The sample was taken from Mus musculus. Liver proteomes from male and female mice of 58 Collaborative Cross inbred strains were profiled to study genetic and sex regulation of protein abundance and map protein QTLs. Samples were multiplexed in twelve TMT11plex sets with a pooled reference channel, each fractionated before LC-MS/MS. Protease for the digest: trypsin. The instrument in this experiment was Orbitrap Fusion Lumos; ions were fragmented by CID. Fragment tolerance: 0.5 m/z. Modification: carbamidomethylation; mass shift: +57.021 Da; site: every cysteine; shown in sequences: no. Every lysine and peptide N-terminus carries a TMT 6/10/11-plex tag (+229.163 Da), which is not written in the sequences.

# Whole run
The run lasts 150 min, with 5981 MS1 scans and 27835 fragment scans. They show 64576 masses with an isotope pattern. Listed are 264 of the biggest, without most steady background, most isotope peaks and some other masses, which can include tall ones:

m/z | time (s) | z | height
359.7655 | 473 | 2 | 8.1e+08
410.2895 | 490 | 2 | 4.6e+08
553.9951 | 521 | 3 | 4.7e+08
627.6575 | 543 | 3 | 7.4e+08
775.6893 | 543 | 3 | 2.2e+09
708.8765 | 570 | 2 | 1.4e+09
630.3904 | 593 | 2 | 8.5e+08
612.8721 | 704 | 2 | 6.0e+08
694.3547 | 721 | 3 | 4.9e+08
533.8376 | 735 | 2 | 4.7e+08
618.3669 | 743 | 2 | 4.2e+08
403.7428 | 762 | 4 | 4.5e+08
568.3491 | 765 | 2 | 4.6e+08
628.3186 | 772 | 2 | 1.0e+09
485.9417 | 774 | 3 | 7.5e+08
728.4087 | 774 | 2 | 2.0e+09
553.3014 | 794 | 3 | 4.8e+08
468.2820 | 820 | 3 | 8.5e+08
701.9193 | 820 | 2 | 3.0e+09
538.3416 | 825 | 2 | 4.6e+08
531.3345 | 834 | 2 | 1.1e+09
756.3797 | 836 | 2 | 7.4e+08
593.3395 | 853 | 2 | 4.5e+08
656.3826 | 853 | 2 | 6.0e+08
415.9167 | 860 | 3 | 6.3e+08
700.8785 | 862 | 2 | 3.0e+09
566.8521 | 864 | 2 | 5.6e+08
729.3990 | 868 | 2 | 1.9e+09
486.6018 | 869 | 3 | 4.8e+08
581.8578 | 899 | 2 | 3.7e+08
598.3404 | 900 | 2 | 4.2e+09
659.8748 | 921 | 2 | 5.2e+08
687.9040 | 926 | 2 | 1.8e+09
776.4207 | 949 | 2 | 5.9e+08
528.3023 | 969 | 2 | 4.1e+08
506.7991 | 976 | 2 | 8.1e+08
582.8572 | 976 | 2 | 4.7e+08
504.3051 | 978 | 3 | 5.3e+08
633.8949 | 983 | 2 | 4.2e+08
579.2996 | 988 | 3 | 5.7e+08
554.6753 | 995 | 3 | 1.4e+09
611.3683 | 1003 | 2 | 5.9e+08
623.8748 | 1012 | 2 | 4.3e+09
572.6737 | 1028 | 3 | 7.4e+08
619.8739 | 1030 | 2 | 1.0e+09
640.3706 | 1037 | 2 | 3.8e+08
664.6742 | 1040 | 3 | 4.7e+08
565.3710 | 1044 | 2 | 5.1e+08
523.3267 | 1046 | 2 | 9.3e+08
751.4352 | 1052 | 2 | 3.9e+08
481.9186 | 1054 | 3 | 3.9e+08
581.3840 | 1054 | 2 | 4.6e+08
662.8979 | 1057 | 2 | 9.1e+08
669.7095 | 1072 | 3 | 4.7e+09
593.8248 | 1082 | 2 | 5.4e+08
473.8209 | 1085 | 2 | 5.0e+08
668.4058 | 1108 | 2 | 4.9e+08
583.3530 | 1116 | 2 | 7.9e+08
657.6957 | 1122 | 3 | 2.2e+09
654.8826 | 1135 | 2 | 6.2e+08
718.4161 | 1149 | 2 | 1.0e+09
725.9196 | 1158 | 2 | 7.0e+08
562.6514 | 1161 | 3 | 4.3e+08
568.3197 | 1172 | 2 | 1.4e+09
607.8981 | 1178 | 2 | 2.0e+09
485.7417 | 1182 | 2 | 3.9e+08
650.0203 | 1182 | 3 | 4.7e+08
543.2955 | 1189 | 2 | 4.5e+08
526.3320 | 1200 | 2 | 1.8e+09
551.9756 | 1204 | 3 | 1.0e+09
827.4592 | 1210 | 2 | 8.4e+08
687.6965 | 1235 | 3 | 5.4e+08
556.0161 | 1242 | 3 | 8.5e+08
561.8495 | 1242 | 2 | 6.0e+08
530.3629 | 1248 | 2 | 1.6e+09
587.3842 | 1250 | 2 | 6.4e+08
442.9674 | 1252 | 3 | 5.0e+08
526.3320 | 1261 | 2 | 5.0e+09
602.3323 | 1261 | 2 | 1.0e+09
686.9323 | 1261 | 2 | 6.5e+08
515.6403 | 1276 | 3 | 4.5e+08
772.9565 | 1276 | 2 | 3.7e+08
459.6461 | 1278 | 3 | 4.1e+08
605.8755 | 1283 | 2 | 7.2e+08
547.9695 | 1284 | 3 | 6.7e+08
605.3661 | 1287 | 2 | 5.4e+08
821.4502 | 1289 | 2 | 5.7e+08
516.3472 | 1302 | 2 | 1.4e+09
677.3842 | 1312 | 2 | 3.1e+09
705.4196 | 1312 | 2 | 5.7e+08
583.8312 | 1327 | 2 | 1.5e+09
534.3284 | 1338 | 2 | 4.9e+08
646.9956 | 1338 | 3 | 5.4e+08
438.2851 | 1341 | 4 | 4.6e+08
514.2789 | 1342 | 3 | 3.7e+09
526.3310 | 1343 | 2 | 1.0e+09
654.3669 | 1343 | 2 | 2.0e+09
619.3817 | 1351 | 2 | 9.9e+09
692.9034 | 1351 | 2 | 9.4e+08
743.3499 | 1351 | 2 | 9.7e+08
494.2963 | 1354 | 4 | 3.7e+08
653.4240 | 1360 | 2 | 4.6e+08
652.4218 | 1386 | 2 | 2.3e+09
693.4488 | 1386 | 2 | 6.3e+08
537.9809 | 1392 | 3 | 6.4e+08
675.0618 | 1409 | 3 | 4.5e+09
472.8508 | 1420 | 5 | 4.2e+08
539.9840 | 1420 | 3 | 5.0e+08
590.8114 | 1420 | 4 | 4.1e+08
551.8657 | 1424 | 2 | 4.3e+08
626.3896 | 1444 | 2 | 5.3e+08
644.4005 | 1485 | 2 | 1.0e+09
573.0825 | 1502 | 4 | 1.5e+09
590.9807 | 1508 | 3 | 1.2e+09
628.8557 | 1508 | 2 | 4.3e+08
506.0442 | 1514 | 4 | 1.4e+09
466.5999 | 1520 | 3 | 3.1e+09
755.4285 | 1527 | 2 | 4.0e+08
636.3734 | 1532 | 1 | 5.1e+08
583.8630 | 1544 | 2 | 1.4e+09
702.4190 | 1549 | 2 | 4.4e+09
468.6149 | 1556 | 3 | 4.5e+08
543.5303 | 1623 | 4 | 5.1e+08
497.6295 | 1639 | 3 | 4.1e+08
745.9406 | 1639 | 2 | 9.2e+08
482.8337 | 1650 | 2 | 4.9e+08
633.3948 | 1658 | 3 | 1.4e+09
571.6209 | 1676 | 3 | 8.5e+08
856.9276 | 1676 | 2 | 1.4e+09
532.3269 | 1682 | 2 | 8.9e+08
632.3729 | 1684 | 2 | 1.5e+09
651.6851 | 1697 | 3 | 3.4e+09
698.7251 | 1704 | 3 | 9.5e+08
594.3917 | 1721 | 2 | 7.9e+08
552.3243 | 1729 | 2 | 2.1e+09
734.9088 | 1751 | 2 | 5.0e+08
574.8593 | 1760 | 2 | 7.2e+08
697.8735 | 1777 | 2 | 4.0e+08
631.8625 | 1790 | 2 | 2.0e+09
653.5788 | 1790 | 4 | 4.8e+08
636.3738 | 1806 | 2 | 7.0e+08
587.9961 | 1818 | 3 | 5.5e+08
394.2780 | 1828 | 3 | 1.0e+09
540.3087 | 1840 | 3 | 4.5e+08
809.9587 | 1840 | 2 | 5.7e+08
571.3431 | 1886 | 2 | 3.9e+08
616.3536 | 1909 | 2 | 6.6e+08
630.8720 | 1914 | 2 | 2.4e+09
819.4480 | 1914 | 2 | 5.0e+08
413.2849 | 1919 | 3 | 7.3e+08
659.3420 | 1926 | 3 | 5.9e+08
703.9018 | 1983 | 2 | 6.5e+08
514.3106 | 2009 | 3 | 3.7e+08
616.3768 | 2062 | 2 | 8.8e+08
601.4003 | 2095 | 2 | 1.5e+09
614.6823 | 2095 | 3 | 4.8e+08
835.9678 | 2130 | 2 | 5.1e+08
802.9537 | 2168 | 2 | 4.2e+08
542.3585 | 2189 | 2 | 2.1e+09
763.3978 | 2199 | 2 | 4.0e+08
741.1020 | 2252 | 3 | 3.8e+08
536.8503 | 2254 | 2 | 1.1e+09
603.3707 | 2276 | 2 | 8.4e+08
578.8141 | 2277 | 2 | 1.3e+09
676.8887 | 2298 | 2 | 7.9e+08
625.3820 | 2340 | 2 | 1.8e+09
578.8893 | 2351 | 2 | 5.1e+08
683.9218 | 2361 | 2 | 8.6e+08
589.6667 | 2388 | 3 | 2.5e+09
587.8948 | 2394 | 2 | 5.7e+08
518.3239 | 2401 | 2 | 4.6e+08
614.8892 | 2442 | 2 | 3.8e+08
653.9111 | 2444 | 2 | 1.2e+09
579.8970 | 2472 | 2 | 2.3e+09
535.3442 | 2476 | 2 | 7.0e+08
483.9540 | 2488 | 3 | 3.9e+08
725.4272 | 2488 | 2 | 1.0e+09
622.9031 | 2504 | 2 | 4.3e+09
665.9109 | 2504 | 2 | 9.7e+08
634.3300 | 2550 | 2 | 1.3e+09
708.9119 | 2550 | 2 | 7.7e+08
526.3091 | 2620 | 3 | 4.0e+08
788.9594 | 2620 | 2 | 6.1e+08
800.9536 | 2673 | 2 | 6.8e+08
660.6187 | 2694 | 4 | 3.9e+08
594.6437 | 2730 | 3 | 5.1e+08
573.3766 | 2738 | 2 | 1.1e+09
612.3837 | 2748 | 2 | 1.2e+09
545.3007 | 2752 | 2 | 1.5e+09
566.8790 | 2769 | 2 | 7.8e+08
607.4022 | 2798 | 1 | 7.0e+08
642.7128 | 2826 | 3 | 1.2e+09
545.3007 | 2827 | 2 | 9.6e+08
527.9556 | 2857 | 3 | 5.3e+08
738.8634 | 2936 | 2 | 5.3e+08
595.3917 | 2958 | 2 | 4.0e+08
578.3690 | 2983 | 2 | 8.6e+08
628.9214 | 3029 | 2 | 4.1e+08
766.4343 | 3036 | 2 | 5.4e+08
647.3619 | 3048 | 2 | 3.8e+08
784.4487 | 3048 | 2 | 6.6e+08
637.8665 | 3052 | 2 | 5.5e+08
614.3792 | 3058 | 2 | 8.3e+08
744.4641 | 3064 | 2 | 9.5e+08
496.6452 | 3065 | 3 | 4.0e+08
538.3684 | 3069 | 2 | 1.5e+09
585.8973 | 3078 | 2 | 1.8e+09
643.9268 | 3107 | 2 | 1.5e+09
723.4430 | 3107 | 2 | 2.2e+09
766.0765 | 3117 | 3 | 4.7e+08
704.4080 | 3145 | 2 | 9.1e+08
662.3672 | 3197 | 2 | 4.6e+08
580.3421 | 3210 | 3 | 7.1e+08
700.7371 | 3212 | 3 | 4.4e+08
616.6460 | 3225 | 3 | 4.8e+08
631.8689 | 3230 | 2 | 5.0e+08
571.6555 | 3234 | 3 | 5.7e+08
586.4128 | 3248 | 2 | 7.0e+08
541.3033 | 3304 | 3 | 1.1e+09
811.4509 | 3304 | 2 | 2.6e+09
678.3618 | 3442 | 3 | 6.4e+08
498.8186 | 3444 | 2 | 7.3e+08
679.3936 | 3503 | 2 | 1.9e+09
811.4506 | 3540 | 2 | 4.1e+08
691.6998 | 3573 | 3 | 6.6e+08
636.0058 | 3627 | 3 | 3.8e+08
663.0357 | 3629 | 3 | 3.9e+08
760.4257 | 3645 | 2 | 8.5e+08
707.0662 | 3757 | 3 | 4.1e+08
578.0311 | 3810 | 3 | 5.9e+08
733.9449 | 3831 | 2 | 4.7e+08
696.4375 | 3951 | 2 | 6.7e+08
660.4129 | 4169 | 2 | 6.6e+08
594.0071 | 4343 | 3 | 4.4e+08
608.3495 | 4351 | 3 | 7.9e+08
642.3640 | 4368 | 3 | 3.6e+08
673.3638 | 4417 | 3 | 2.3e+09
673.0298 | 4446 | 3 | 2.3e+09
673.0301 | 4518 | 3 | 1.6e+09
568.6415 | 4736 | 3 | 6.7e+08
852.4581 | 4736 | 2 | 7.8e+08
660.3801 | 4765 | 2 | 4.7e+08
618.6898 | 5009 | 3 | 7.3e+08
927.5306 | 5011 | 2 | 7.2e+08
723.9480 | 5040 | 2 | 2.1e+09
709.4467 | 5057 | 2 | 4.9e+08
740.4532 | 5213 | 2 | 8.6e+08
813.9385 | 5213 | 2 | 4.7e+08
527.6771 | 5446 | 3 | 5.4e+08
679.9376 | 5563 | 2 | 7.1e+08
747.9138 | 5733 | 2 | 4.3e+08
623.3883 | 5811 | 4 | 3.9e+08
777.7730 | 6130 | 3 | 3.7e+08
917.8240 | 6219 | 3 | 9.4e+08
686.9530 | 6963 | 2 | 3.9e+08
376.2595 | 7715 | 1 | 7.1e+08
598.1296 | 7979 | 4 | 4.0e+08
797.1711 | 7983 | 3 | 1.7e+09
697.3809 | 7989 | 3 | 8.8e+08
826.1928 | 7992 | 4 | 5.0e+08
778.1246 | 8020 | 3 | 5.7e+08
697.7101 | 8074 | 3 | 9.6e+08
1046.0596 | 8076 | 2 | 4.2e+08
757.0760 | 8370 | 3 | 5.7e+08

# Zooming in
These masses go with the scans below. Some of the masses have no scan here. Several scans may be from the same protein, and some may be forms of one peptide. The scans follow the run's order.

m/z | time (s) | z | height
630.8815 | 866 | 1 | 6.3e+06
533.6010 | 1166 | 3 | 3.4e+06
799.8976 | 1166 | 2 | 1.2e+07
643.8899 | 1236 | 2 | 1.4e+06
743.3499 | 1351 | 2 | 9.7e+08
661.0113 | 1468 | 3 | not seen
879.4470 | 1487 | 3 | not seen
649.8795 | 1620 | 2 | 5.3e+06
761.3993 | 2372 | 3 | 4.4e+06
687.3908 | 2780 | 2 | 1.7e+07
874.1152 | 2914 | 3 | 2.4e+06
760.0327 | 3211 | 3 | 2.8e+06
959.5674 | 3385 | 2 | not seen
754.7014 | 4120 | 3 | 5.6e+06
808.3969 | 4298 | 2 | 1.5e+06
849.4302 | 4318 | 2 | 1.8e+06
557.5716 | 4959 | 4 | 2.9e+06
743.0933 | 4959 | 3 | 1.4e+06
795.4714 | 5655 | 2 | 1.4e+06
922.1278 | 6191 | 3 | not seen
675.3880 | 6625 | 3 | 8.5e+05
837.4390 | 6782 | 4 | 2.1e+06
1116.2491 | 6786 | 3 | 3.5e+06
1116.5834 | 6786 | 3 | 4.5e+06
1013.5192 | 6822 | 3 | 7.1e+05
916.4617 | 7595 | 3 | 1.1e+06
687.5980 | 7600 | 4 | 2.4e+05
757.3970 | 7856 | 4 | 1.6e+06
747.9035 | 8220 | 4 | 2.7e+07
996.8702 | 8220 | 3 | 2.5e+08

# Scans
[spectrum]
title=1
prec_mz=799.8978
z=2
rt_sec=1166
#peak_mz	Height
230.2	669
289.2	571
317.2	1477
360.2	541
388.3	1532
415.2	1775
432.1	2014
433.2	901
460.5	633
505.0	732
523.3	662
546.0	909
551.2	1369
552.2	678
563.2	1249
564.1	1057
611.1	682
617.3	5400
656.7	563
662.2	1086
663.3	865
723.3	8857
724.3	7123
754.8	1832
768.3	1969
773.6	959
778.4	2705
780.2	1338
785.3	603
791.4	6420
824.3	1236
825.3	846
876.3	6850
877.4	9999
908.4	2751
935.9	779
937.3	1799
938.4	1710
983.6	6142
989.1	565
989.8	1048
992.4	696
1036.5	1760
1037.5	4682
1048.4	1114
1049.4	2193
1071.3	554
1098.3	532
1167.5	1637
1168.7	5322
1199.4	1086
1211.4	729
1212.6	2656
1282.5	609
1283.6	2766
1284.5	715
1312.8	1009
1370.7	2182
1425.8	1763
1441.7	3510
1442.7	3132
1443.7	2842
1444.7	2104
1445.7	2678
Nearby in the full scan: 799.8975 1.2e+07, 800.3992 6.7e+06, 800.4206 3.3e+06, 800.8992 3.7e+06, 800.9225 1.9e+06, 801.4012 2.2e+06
Assignment: SAYGDTIVMPCR
Probability: 99%
Peak annotations: 723.3 (b5), 876.3 (y7), 432.1 (y3), 937.3 (b7), 415.2 (y3-NH3), 1036.5 (b8), 1167.5 (b9), 388.3 (b2 or y6(2+)), 317.2 (b1), 551.2 (b3), 563.2 (y4), 824.3 (b6), 1048.4 (y9), 662.2 (y5), 546.0 (y4-NH3), 825.3 (b6 13C), 1211.4 (y10), 523.3 (a3), 1282.5 (y11), 289.2 (a1), 360.2 (a2)

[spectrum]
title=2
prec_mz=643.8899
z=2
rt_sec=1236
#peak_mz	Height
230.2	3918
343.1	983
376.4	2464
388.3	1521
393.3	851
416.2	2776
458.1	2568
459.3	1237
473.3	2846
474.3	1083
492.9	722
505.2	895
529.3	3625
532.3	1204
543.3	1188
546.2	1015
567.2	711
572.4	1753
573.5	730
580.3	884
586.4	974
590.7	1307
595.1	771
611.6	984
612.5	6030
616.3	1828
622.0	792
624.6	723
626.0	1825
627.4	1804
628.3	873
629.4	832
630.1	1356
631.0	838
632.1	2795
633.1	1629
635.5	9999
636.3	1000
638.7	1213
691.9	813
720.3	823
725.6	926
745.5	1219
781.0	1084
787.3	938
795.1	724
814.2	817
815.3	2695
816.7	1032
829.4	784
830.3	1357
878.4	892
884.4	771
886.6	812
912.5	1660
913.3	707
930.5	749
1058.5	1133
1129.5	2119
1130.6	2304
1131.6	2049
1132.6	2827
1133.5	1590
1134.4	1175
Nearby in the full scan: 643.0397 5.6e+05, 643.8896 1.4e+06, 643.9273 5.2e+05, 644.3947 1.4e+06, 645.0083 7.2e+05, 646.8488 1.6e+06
Assignment: LDNELPK
Probability: 60%
Other contenders: none of these 40%
Peak annotations: 473.3 (y2), 458.1 (b2), 376.4 (y1), 572.4 (b3), 474.3 (y2 13C), 343.1 (b1), 586.4 (y3), 829.4 (y5), 573.5 (b3 13C)

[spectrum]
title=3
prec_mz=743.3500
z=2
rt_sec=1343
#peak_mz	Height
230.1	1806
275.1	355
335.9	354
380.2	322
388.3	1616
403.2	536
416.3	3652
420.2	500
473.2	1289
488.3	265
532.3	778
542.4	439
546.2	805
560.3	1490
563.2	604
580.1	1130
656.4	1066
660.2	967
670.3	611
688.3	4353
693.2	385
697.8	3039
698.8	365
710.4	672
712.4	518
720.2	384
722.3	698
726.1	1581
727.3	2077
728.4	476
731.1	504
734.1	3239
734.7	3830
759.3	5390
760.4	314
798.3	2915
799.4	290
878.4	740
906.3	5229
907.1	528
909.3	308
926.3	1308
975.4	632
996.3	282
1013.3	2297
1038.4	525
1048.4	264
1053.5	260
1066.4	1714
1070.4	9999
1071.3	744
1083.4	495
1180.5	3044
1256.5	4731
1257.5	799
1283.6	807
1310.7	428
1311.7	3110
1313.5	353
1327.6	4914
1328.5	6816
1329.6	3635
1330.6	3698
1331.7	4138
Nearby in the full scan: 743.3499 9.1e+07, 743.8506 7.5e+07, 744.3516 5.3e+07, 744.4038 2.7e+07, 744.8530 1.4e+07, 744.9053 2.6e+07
Assignment: WGSQAFCNMR
Probability: 99%
Peak annotations: 1070.4 (y9), 759.3 (b5), 906.3 (b6), 688.3 (b4), 734.7 (p-H2O(2+)), 416.3 (b1), 1180.5 (b8), 798.3 (y6), 1013.3 (y8), 727.3 (y5), 1066.4 (b7), 388.3 (a1), 560.3 (b3), 926.3 (y7), 473.2 (b2), 580.1 (y4), 660.2 (a4), 532.3 (a3), 1071.3 (y9 13C), 878.4 (a6), 670.3 (b4-H2O), 563.2 (y4-NH3), 403.2 (y3-NH3), 1038.4 (a7), 420.2 (y3), 728.4 (y5 13C), 760.4 (b5 13C), 909.3 (y7-NH3), 799.4 (y6 13C), 996.3 (y8-NH3), 1048.4 (b7-H2O), 1053.5 (y9-NH3)

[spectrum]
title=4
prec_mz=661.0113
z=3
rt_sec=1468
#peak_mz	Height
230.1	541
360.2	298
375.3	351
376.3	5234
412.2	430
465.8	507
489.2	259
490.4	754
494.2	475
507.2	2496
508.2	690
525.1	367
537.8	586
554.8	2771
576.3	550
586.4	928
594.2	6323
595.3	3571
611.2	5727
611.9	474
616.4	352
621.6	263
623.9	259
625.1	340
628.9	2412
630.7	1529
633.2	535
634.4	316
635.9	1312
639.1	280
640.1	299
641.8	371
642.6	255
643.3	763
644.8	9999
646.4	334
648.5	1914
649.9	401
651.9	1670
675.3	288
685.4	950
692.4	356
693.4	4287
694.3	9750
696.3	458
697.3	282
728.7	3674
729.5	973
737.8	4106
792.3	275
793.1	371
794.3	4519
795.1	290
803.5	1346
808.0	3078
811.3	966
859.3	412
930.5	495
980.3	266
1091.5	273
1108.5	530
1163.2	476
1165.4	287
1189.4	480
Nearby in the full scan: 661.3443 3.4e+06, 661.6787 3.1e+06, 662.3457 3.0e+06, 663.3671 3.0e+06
Assignment: AMSEPNAGSDVVSMK
Probability: 99%
Peak annotations: 644.8 (b11(2+)), 694.3 (b12(2+)), 594.2 (y3), 376.3 (y1), 794.3 (b14-H2O(2+)), 693.4 (y4), 737.8 (b13(2+)), 728.7 (b13-H2O(2+)), 507.2 (y2), 648.5 (b4), 803.5 (b14(2+)), 635.9 (b11-H2O(2+)), 685.4 (b12-H2O(2+)), 586.4 (b10-H2O(2+)), 508.2 (y2 13C), 537.8 (b9(2+)), 576.3 (y3-H2O), 465.8 (b7(2+)), 930.5 (b7), 1189.4 (b10), 494.2 (b8(2+)), 859.3 (b6), 675.3 (y4-H2O)

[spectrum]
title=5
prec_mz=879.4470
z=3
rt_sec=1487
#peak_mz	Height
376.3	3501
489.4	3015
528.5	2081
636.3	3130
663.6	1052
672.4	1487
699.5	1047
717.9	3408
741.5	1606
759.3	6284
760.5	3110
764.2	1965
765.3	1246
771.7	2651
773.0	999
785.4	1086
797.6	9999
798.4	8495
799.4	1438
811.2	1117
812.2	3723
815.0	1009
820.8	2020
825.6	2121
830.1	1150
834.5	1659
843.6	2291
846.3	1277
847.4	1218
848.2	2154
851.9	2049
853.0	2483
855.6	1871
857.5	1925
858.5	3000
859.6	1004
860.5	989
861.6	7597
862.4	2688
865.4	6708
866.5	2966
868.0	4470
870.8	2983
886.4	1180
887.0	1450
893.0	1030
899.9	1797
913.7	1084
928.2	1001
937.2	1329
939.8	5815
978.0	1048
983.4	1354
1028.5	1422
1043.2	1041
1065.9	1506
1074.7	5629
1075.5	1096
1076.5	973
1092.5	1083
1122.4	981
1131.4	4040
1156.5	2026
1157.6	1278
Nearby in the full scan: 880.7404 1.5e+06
Assignment: AAGVGSSPGDQSGDENITQM[+15.9949]LK
Probability: 99%
Peak annotations: 865.4 (y5), 759.3 (b7), 939.8 (y15(2+)), 1074.7 (b20(2+)), 1131.4 (b21(2+)), 376.3 (y1), 636.3 (y3), 760.5 (b7 13C), 489.4 (y2), 866.5 (y5 13C), 862.4 (y13(2+)), 528.5 (b4), 1156.5 (b11), 672.4 (b6), 1028.5 (b10), 983.4 (y16(2+)), 937.2 (b18(2+)), 1157.6 (b11 13C), 886.4 (b17(2+)), 830.1 (b16(2+)), 1092.5 (y7), 699.5 (b14-H2O(2+)), 773.0 (b15(2+))

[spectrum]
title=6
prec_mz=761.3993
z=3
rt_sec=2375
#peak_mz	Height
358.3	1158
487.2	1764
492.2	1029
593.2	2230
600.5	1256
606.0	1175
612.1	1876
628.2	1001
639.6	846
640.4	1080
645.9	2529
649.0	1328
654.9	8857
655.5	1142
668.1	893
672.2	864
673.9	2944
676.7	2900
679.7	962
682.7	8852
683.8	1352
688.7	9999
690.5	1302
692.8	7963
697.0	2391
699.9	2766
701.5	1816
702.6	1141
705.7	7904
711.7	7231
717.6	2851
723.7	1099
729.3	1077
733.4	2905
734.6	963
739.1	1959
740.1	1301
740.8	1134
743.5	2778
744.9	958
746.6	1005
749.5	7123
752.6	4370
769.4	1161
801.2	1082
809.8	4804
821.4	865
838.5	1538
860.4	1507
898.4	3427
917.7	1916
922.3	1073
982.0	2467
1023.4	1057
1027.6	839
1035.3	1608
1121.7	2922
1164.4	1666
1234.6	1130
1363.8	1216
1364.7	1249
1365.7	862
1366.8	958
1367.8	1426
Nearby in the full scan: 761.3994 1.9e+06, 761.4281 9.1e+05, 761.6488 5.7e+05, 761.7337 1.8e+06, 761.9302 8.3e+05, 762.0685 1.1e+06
Assignment: IALLEEENSRPHTNETSL
Probability: 99%
Peak annotations: 688.7 (b16(3+)), 692.8 (y12(2+) or b10(2+)), 809.8 (b12(2+)), 898.4 (y8), 982.0 (b15(2+)), 917.7 (b14(2+)), 860.4 (b13(2+)), 769.4 (b5), 801.2 (y7 or b12-H2O(2+)), 640.4 (b4), 628.2 (y11(2+)), 1027.6 (b7)

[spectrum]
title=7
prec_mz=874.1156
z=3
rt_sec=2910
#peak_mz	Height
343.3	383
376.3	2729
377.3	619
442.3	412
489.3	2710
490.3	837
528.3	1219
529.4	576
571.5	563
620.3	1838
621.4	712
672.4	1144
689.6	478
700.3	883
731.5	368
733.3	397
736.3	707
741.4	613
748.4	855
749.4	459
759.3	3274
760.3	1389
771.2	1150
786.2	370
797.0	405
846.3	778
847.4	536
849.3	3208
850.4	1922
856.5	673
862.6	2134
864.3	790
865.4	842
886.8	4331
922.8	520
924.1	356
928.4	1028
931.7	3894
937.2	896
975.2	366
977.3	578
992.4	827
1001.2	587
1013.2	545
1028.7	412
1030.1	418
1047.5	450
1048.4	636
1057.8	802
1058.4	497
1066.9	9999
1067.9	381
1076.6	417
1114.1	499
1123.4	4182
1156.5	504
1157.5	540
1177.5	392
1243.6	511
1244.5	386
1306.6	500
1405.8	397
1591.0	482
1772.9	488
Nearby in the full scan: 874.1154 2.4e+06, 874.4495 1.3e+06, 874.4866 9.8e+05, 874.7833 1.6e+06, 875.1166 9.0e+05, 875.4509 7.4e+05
Relative to scan 5, the neutral mass is about 15.99 Da lighter. Shared peaks include scan 5's b4, b6, b7, b11, b17(2+), b18(2+), y1 and y2. Shifted by that mass, divided by the ion's charge: scan 5's b20(2+) to 1066.9, b21(2+) to 1123.4, y3 to 620.3, y5 to 849.3, y7 to 1076.6.
Assignment: AAGVGSSPGDQSGDENITQMLK
Probability: 99%
Peak annotations: 1066.9 (b20(2+)), 886.8 (b17(2+)), 1123.4 (b21(2+)), 931.7 (y15(2+)), 759.3 (b7), 849.3 (y5), 376.3 (y1), 489.3 (y2), 850.4 (y5 13C), 620.3 (y3), 760.3 (b7 13C), 528.3 (b4), 672.4 (b6), 928.4 (b18-H2O(2+) or b18-NH3(2+)), 937.2 (b18(2+)), 748.4 (y4), 490.3 (y2 13C), 992.4 (b19-H2O(2+) or b19-NH3(2+)), 1057.8 (b20-H2O(2+) or b20-NH3(2+)), 621.4 (y3 13C), 856.5 (b8), 377.3 (y1 13C), 741.4 (b7-H2O), 529.4 (b4 13C), 1243.6 (b12), 1156.5 (b11), 1114.1 (b21-H2O(2+)), 749.4 (y4 13C), 1047.5 (y18(2+)), 1076.6 (y7), 797.0 (y12(2+)), 1244.5 (b12 13C), 975.2 (y16(2+))

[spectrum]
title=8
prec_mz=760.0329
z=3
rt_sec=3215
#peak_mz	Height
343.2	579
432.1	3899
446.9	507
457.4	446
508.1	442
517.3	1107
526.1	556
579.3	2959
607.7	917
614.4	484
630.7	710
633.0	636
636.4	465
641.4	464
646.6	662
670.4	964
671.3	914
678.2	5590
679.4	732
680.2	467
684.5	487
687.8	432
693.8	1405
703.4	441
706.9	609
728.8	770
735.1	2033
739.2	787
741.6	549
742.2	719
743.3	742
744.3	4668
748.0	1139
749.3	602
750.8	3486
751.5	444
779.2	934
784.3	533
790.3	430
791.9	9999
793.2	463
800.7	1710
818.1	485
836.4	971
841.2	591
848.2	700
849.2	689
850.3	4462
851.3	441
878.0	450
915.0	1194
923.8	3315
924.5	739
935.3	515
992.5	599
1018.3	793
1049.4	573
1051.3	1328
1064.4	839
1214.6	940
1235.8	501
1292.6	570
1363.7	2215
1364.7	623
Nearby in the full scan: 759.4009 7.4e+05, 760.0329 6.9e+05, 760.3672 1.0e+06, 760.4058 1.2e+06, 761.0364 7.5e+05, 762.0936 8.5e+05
Assignment: WYTVNSAYGDTIVM[+15.9949]PCR
Probability: 99%
Peak annotations: 791.9 (b12-H2O(2+)), 678.2 (y5), 744.3 (b11(2+)), 850.3 (y15(2+) or b13(2+)), 432.1 (y3), 750.8 (y13(2+)), 923.8 (b14(2+)), 579.3 (b2 or y4), 800.7 (b12(2+)), 693.8 (b10(2+) or y12(2+)), 915.0 (b14-H2O(2+)), 1214.6 (b8), 607.7 (b8(2+)), 1064.4 (y9), 679.4 (y5 13C), 614.4 (y10(2+)), 636.4 (b9(2+))

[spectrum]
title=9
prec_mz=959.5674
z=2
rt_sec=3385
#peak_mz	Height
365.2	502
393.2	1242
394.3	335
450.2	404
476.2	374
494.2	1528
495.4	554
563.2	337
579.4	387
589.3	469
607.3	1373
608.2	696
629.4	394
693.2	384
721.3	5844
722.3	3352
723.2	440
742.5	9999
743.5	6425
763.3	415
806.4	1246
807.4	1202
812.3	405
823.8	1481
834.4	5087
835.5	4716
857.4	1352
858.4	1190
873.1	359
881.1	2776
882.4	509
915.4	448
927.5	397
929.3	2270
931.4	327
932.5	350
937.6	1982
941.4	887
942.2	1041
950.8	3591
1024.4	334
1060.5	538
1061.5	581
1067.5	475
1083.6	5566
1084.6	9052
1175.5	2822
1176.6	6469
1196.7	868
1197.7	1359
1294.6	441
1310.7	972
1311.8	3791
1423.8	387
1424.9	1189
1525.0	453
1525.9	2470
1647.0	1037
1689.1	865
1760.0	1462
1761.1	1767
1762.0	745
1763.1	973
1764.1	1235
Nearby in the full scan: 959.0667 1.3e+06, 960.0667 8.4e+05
Assignment: YTINIPEDLKPR selected as M+1
Probability: 80%
Other contenders: YTIN[+0.9840]IPEDLKPR 20%
Peak annotations under the best match: 742.5 (y4), 721.3 (b4), 1083.6 (y7), 834.4 (b5), 722.3 (b4 13C), 1175.5 (b8), 494.2 (b2), 607.3 (b3), 857.4 (y5), 806.4 (a5), 393.2 (b1), 1310.7 (y9), 1196.7 (y8), 608.2 (b3 13C), 495.4 (b2 13C), 1060.5 (b7), 365.2 (a1), 589.3 (b3-H2O), 1525.0 (y11), 629.4 (y3), 579.4 (a3), 1423.8 (y10), 693.2 (a4), 476.2 (b2-H2O), 394.3 (b1 13C), 931.4 (b6)

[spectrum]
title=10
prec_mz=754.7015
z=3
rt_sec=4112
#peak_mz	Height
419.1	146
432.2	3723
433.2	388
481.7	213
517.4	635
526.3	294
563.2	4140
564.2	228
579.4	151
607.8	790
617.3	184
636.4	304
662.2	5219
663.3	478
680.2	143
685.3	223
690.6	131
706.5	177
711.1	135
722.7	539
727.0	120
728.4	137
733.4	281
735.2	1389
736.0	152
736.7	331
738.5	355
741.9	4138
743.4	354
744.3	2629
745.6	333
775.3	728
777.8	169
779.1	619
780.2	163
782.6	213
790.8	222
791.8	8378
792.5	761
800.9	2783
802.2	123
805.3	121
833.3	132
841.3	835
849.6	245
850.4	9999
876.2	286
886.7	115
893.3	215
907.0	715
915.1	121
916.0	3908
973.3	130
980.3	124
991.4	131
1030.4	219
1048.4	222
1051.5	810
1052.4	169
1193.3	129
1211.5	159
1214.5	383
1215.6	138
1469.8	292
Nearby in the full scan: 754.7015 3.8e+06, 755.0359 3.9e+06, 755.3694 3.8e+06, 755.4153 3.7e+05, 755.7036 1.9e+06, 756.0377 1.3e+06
Compared with scan 8, this peptide measures about 15.99 Da lighter. Recurring here: scan 8's b8, b8(2+), b9(2+), b11(2+), b12(2+) and y3. Shifted by that mass, divided by the ion's charge: scan 8's b14(2+) to 916.0, y5 to 662.2, y9 to 1048.4.
Assignment: WYTVNSAYGDTIVMPCR
Probability: 99%
Peak annotations: 850.4 (b13(2+)), 791.8 (y14(2+)), 662.2 (y5), 563.2 (y4), 916.0 (b14(2+)), 432.2 (y3), 800.9 (b12(2+)), 744.3 (b11(2+)), 735.2 (b11-H2O(2+)), 841.3 (b13-H2O(2+)), 1051.5 (b7), 607.8 (b8(2+)), 775.3 (y6), 907.0 (b14-H2O(2+)), 663.3 (y5 13C), 433.2 (y3 13C), 1214.5 (b8), 636.4 (b9(2+)), 733.4 (y13-H2O(2+)), 564.2 (y4 13C), 1048.4 (y9), 1030.4 (y9-H2O), 893.3 (b5), 1052.4 (b7 13C), 1211.5 (y10), 1215.6 (b8 13C), 991.4 (y8)

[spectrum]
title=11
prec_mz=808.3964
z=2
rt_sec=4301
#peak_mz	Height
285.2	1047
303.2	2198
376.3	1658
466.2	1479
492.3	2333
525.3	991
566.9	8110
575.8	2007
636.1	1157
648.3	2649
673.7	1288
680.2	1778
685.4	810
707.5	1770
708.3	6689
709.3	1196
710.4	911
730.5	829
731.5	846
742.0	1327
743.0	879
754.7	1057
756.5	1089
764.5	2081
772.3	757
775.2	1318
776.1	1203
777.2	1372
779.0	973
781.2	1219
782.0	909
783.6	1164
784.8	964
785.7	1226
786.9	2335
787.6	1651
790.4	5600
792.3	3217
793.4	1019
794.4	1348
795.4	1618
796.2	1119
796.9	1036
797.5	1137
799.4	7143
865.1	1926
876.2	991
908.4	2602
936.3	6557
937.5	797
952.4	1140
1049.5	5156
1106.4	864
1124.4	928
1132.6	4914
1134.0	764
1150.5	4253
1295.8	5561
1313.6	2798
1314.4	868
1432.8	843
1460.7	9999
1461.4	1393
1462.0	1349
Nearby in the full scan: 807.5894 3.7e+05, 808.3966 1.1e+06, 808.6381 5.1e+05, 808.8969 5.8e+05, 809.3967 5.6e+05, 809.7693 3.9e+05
Assignment: FDTDVELTYFH
Probability: 99%
Peak annotations: 1460.7 (b10), 799.4 (p-H2O(2+)), 708.3 (b4), 936.3 (b6), 1049.5 (b7), 1132.6 (b8-H2O), 1150.5 (b8), 1313.6 (b9), 908.4 (y7), 492.3 (b2), 303.2 (y2), 680.2 (y5 or a4), 466.2 (y3), 709.3 (b4 13C), 1124.4 (y9), 1106.4 (y9-H2O), 937.5 (b6 13C)

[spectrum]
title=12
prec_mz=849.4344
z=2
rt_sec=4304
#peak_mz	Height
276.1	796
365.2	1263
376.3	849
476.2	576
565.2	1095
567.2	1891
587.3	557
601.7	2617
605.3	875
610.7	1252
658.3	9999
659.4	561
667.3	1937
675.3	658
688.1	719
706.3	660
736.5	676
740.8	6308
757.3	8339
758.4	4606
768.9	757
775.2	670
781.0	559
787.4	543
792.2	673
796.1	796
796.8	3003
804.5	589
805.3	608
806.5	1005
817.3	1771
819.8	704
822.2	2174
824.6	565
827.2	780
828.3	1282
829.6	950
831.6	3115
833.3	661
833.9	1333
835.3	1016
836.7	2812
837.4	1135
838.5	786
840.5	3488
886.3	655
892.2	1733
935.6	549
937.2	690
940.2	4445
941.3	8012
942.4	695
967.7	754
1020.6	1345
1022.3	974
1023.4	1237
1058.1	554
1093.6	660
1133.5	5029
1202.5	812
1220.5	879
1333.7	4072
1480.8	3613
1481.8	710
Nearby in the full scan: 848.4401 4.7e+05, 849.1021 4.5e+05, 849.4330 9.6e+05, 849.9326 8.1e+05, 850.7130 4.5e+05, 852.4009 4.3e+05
Assignment: DPYTGEQISLFQA
Probability: 99%
Peak annotations: 1133.5 (b8), 1333.7 (b10), 1480.8 (b11), 840.5 (p-H2O(2+)), 1020.6 (b7), 365.2 (y3), 565.2 (y5), 806.5 (y7), 1220.5 (b9), 605.3 (b3), 1202.5 (b9-H2O), 1481.8 (b11 13C), 706.3 (b4), 1093.6 (y10), 587.3 (b3-H2O), 935.6 (y8)

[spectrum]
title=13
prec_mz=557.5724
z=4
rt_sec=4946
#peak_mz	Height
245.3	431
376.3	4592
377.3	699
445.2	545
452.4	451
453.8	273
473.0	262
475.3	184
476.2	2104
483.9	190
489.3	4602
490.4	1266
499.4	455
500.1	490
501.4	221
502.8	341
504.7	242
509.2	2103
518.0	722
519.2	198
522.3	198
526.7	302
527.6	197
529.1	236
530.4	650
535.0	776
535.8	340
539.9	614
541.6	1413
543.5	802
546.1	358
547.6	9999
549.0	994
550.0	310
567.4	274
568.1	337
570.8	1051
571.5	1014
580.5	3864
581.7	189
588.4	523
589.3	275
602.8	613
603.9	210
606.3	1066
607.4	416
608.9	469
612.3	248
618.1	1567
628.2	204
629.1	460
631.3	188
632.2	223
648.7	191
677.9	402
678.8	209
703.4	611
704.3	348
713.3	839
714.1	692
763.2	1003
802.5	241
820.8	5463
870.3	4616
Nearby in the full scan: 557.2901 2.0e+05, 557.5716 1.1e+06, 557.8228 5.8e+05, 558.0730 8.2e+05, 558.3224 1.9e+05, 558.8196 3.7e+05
Assignment: NFDYHVLHVAVDVIK
Probability: 99%
Peak annotations: 547.6 (b12(3+)), 820.8 (b12(2+)), 870.3 (b13(2+)), 489.3 (y2), 376.3 (y1), 580.5 (b13(3+)), 476.2 (b10(3+)), 509.2 (b11(3+)), 618.1 (b14(3+)), 541.6 (y12(3+) or b12-H2O(3+)), 490.4 (y2 13C), 606.3 (b3), 571.5 (y3-NH3), 763.2 (b11(2+)), 713.3 (b10(2+)), 377.3 (y1 13C), 703.4 (y4), 588.4 (y3), 607.4 (b3 13C), 677.9 (b9(2+)), 704.3 (y4 13C), 802.5 (y5)

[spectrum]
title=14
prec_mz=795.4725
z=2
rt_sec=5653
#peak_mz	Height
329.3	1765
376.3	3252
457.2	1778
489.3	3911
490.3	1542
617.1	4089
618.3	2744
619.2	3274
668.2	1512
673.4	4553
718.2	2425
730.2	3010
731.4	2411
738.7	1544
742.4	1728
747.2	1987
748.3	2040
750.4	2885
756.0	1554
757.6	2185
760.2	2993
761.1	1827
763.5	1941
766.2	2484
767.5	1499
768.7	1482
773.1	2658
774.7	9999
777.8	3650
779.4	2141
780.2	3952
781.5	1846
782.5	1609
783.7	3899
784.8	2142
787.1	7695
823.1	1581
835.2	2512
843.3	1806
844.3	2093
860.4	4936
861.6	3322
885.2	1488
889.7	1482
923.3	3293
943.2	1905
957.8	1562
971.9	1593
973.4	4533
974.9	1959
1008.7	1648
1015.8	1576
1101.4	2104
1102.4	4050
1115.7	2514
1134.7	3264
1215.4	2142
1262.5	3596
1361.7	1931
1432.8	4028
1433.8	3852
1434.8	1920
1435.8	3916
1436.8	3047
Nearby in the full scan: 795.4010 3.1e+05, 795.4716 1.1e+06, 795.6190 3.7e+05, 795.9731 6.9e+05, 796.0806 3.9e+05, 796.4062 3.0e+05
Assignment: VQCILEELK
Probability: 99%
Peak annotations: 860.4 (y5), 973.4 (y6), 617.1 (b3), 489.3 (y2), 861.6 (y5 13C), 376.3 (y1), 730.2 (b4), 1101.4 (b7), 747.2 (y4), 843.3 (b5), 457.2 (b2), 329.3 (b1), 490.3 (y2 13C)

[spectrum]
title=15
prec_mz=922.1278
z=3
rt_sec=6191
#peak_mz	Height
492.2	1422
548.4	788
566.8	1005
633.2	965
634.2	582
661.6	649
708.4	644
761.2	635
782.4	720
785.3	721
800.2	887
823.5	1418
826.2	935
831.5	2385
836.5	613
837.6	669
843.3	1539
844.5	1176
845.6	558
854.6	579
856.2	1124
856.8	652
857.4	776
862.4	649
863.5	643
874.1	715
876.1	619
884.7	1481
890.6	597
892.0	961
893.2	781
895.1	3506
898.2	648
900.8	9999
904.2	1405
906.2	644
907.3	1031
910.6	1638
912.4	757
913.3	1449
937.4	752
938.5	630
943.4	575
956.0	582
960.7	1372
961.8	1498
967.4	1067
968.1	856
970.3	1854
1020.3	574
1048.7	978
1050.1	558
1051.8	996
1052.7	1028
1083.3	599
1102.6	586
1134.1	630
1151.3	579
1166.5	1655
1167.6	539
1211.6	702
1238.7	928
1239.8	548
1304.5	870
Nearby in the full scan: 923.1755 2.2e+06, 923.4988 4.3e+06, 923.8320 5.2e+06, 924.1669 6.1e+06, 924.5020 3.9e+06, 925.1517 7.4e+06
Assignment: FDTDVELTYFHNGGILNYM[+15.9949]IR selected as M+1
Probability: 40%
Other contenders: none of these 60%
Peak annotations: 1166.5 (y10), 884.7 (b13(2+)), 913.3 (b14(2+)), 492.2 (b2), 856.2 (b12(2+)), 1052.7 (y9), 1238.7 (b19(2+)), 708.4 (b4), 1167.6 (y10 13C)

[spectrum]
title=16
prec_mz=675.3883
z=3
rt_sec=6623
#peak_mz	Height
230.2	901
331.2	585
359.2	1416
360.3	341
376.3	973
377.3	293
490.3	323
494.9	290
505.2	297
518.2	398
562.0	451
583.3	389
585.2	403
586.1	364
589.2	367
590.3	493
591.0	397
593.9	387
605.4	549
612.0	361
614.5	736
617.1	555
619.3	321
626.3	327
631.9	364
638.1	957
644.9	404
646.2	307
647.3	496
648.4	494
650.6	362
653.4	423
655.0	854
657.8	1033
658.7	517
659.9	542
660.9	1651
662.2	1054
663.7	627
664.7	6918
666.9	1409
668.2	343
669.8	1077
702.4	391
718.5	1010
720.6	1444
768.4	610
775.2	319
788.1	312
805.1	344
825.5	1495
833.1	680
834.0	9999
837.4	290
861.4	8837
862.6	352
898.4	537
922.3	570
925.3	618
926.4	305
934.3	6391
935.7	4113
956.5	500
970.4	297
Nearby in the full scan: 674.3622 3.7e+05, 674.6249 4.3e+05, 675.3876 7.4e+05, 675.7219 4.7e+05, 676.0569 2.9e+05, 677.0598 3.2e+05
Assignment: none found

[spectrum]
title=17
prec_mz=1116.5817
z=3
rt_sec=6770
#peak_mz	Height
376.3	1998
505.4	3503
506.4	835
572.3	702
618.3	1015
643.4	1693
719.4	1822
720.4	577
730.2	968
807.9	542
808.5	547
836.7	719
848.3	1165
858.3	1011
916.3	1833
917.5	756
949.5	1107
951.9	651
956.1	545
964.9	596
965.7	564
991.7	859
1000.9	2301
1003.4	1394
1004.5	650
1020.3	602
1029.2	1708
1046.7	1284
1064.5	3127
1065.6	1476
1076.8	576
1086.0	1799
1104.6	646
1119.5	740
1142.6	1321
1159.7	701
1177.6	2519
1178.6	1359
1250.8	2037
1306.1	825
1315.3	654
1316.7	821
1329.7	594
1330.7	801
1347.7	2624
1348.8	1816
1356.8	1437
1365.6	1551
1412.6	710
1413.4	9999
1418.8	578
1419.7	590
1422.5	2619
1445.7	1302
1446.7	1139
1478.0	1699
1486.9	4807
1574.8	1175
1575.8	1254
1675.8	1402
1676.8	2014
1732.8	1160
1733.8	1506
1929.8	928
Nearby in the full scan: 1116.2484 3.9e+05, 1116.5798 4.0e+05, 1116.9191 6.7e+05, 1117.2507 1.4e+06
Assignment: not identified

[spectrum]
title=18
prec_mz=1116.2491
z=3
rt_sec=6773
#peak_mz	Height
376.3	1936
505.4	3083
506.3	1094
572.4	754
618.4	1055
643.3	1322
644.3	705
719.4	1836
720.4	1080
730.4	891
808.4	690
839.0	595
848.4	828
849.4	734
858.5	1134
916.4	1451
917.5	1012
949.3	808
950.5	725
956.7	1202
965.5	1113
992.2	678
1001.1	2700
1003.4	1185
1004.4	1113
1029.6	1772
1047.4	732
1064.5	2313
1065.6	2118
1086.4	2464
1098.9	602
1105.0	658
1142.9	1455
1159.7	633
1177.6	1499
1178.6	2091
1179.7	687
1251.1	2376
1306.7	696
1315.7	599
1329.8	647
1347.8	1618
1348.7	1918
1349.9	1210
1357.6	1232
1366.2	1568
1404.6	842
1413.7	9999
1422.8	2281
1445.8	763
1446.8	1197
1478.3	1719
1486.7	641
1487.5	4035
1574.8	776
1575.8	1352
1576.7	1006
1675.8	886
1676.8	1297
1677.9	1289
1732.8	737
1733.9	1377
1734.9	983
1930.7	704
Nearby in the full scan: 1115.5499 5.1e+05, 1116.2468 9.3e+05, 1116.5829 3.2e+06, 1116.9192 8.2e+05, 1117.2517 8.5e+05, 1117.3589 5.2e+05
Assignment: TQLASWSDPTEETGPVAGILDTETLEK
Probability: 99%
Peak annotations: 505.4 (y2), 1064.5 (y7), 376.3 (y1), 719.4 (y4), 1347.8 (y10), 1177.6 (y8), 916.4 (b6), 643.3 (b4), 1003.4 (b7), 506.3 (y2 13C), 720.4 (y4 13C), 618.4 (y3), 917.5 (b6 13C), 730.4 (b5), 1675.8 (b13), 848.4 (y5), 1574.8 (b12), 1445.8 (b11), 572.4 (b3), 1732.8 (b14), 1047.4 (y7-NH3), 644.3 (b4 13C), 808.4 (y13(2+)), 1329.8 (y10-H2O), 1486.7 (b26(2+)), 1159.7 (y8-H2O)

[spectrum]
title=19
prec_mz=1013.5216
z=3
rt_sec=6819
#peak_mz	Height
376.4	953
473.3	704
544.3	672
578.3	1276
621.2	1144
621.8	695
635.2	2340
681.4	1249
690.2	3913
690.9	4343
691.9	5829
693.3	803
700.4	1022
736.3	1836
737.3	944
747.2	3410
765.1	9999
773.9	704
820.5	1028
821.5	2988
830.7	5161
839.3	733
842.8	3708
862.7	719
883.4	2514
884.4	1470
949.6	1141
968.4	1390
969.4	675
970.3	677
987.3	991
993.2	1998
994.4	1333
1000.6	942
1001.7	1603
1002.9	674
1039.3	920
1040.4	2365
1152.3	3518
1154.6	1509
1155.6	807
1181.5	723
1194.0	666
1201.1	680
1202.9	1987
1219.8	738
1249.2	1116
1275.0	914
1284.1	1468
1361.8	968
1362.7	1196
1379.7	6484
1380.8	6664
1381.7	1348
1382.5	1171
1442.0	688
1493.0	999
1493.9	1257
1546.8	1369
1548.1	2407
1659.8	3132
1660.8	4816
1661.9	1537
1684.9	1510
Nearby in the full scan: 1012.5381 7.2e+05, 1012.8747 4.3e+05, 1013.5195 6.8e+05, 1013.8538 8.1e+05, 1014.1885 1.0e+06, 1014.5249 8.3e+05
Assignment: YSLVM[+15.9949]EADSGTFLPTGLQFTGSDK
Probability: 99%
Peak annotations: 765.1 (b12-H2O(2+)), 1380.8 (y11 13C), 1379.7 (y11), 830.7 (b13(2+)), 690.2 (y11(2+)), 1152.3 (b19(2+)), 747.2 (y12(2+)), 1659.8 (b13), 821.5 (b13-H2O(2+) or b5-H2O), 883.4 (y6), 635.2 (y4), 1202.9 (b20(2+)), 736.3 (y5), 1154.6 (b8), 884.4 (y6 13C), 968.4 (b6), 1546.8 (b12), 578.3 (y3), 1362.7 (y11-NH3), 820.5 (y13(2+)), 700.4 (b11(2+)), 1493.0 (y12), 1361.8 (y11-H2O), 376.4 (y1), 737.3 (y5 13C), 1000.6 (y17(2+)), 1275.0 (b22(2+)), 1155.6 (b8 13C), 839.3 (b5), 473.3 (y2-H2O), 773.9 (b12(2+)), 969.4 (b6 13C)

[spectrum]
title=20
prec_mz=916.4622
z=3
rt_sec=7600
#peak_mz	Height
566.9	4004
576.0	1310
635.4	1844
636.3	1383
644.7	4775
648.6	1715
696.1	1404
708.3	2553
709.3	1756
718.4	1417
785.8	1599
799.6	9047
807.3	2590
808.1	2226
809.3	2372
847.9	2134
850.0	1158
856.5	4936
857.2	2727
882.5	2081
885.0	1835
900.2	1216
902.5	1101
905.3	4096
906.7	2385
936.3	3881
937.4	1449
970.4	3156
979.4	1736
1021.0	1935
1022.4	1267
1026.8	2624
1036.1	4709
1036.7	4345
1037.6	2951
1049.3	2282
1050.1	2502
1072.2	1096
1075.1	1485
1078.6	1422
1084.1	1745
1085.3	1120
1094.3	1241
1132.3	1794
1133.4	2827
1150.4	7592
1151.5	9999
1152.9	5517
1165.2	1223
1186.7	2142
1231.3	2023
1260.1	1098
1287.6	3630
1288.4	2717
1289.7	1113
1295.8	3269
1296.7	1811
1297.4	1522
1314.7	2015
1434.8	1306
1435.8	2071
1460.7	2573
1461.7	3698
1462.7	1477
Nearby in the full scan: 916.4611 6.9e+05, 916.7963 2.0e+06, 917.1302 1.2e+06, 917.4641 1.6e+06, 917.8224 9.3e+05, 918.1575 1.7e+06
Compared with scan 11, the neutral mass is about 1131.59 Da heavier. The peaks in common include scan 11's b4, b6, b7 and b10. Moved by the same mass: that scan's y2 to 1434.8 (y12 here).
Assignment: FDTDVELTYFHNGGILNYMIR
Probability: 99%
Peak annotations: 799.6 (y13(2+) or b11(2+)), 1150.4 (b8 or y10), 856.5 (b12(2+)), 644.7 (y11(2+)), 1036.7 (y9), 566.9 (y14(3+)), 936.3 (b6), 1287.6 (y11), 970.4 (b15(2+)), 1037.6 (y9 13C), 1288.4 (y11 13C), 1026.8 (b16(2+)), 807.3 (b5), 1460.7 (b10), 708.3 (b4), 906.7 (y15(2+)), 809.3 (y6), 1049.3 (b7), 885.0 (b13(2+)), 979.4 (y8), 937.4 (b6 13C), 696.1 (y5), 1434.8 (y12), 1165.2 (b18(2+)), 850.0 (y14(2+))

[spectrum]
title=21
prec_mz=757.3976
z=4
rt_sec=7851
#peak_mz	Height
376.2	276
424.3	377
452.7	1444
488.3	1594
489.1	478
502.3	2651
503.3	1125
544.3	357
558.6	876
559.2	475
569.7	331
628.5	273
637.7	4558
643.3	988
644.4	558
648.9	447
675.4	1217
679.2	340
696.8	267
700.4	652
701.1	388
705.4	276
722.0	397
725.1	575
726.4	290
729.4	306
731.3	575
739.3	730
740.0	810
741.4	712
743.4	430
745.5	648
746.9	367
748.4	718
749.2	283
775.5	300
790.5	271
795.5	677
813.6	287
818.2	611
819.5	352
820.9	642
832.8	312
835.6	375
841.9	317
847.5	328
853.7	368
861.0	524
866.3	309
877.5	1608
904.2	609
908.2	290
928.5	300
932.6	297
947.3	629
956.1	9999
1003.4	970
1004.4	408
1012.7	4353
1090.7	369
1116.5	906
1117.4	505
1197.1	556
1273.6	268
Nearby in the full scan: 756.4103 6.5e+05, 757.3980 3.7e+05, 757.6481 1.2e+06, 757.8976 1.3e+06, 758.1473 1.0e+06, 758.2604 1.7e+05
Assignment: SNLVGM[+15.9949]GVIPLEYLPGETADSLGLTGR, carrying a sodium ion in place of a proton (+21.982 Da) at an undetermined site
Probability: 40%
Other contenders: none of these 60%
Peak annotations: 956.1 (y18(2+)), 637.7 (y13(2+)), 1012.7 (y19(2+)), 502.3 (b8(2+)), 877.5 (b14(2+)), 452.7 (b7(2+)), 643.3 (b4), 1003.4 (b8), 1116.5 (b9), 558.6 (b9(2+)), 700.4 (b5), 818.2 (y8), 1117.4 (b9 13C), 1004.4 (b8 13C), 544.3 (b3), 847.5 (b6), 775.5 (y15(2+)), 1273.6 (y13)

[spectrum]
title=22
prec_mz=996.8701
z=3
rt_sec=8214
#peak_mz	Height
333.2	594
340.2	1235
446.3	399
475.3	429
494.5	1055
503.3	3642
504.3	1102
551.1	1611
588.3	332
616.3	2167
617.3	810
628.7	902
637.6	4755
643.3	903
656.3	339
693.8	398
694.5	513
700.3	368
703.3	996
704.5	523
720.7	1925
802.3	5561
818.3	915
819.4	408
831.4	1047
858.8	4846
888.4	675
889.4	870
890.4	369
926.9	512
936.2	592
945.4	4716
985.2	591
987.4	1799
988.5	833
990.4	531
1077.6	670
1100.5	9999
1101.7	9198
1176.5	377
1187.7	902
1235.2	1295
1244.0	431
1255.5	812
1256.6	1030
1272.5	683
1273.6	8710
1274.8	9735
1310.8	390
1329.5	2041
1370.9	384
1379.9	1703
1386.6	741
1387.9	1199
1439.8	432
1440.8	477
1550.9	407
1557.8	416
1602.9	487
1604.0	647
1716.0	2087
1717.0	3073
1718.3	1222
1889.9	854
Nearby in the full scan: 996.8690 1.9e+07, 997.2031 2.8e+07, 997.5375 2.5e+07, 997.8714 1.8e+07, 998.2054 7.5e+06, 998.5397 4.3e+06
Assignment: SNLVGMGVIPLEYLPGETADSLGLTGR
Probability: 99%
Peak annotations: 1100.5 (b9), 1273.6 (y13), 802.3 (b13(2+)), 858.8 (b14(2+)), 637.6 (y13(2+)), 945.4 (y18(2+)), 503.3 (y5), 616.3 (y6), 1716.0 (b14), 987.4 (b8), 504.3 (y5 13C), 831.4 (b6), 1256.6 (y13-NH3), 703.3 (y7), 818.3 (y8), 643.3 (b4), 628.7 (y13-NH3(2+) or y13-H2O(2+)), 889.4 (y9), 988.5 (b8 13C), 1255.5 (y13-H2O), 617.3 (y6 13C), 1386.6 (y14), 888.4 (b7), 333.2 (y3), 990.4 (y10), 704.5 (y7 13C), 1602.9 (b13), 1440.8 (b12 13C), 1439.8 (b12), 819.4 (y8 13C), 446.3 (y4), 693.8 (y14(2+)), 1310.8 (b11), 1176.5 (y12), 890.4 (y9 13C), 700.3 (b5)

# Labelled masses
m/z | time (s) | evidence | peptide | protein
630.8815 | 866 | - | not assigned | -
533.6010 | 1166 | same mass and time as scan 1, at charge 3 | SAYGDTIVMPCR | Alcam
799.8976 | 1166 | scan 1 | SAYGDTIVMPCR | Alcam
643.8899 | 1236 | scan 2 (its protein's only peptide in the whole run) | LDNELPK (uncertain) | Zbtb33, if the peptide is right (rests on one peptide)
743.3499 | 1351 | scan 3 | WGSQAFCNMR | Aco1
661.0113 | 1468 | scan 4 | AMSEPNAGSDVVSMK | Ivd
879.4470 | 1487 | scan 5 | AAGVGSSPGDQSGDENITQM[+15.9949]LK | Mcc
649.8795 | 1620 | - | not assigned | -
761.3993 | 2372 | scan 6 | IALLEEENSRPHTNETSL | Mcc
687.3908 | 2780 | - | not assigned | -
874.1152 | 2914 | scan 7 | AAGVGSSPGDQSGDENITQMLK | Mcc
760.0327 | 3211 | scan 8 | WYTVNSAYGDTIVM[+15.9949]PCR | Alcam
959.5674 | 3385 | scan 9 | YTINIPEDLKPR selected as M+1 (uncertain) | Aco1
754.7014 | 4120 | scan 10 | WYTVNSAYGDTIVMPCR | Alcam
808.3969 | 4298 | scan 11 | FDTDVELTYFH | Aco1
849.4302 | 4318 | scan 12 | DPYTGEQISLFQA | Plec (or a close relative)
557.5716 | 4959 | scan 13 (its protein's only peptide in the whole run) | NFDYHVLHVAVDVIK | Ptgs1 (rests on one peptide)
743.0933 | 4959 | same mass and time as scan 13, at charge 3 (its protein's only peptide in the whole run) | NFDYHVLHVAVDVIK | Ptgs1 (rests on one peptide)
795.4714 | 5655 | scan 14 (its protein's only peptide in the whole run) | VQCILEELK | Las1l (rests on one peptide)
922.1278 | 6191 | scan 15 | FDTDVELTYFHNGGILNYM[+15.9949]IR selected as M+1 (only a guess) | Aco1, if the peptide is right
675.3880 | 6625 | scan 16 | not assigned | -
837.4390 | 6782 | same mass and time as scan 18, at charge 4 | TQLASWSDPTEETGPVAGILDTETLEK | Plec
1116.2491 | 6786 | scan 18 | TQLASWSDPTEETGPVAGILDTETLEK | Plec
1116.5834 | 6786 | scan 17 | not assigned | -
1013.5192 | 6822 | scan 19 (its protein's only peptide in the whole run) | YSLVM[+15.9949]EADSGTFLPTGLQFTGSDK | Cpq (rests on one peptide)
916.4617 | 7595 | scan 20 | FDTDVELTYFHNGGILNYMIR | Aco1
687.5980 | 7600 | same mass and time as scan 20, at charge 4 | FDTDVELTYFHNGGILNYMIR | Aco1
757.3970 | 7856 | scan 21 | SNLVGM[+15.9949]GVIPLEYLPGETADSLGLTGR with a sodium ion in place of a proton (+21.982 Da); the site is not settled (only a guess) | Aco1, if the peptide is right
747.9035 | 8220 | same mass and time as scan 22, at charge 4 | SNLVGMGVIPLEYLPGETADSLGLTGR | Aco1
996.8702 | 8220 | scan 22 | SNLVGMGVIPLEYLPGETADSLGLTGR | Aco1

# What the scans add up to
- Scans 1, 8 and 10: 2 peptides of CD166 antigen (Alcam, Q61490). These scans cover residues 28-44 of its 583 residues.
- Scans 3, 9, 11, 20 and 22: 5 peptides of Cytoplasmic aconitate hydratase (Aco1, P28271). These scans cover residues 159-168, 806-832, 835-846 and 865-885 of its 889 residues. Scans 15 and 21 may belong here too.
- Scans 5, 6 and 7: 2 peptides of Mutated in colorectal cancers (Mcc, E9PWI3). These scans cover residues 654-675 and 986-1003 of its 1003 residues.
- Scans 12 and 18: 2 peptides of Plectin (Plec, Q9QXS1). These scans cover residues 2923-2935 and 4409-4435 of its 4691 residues. 1 of the peptides could also come from a close relative.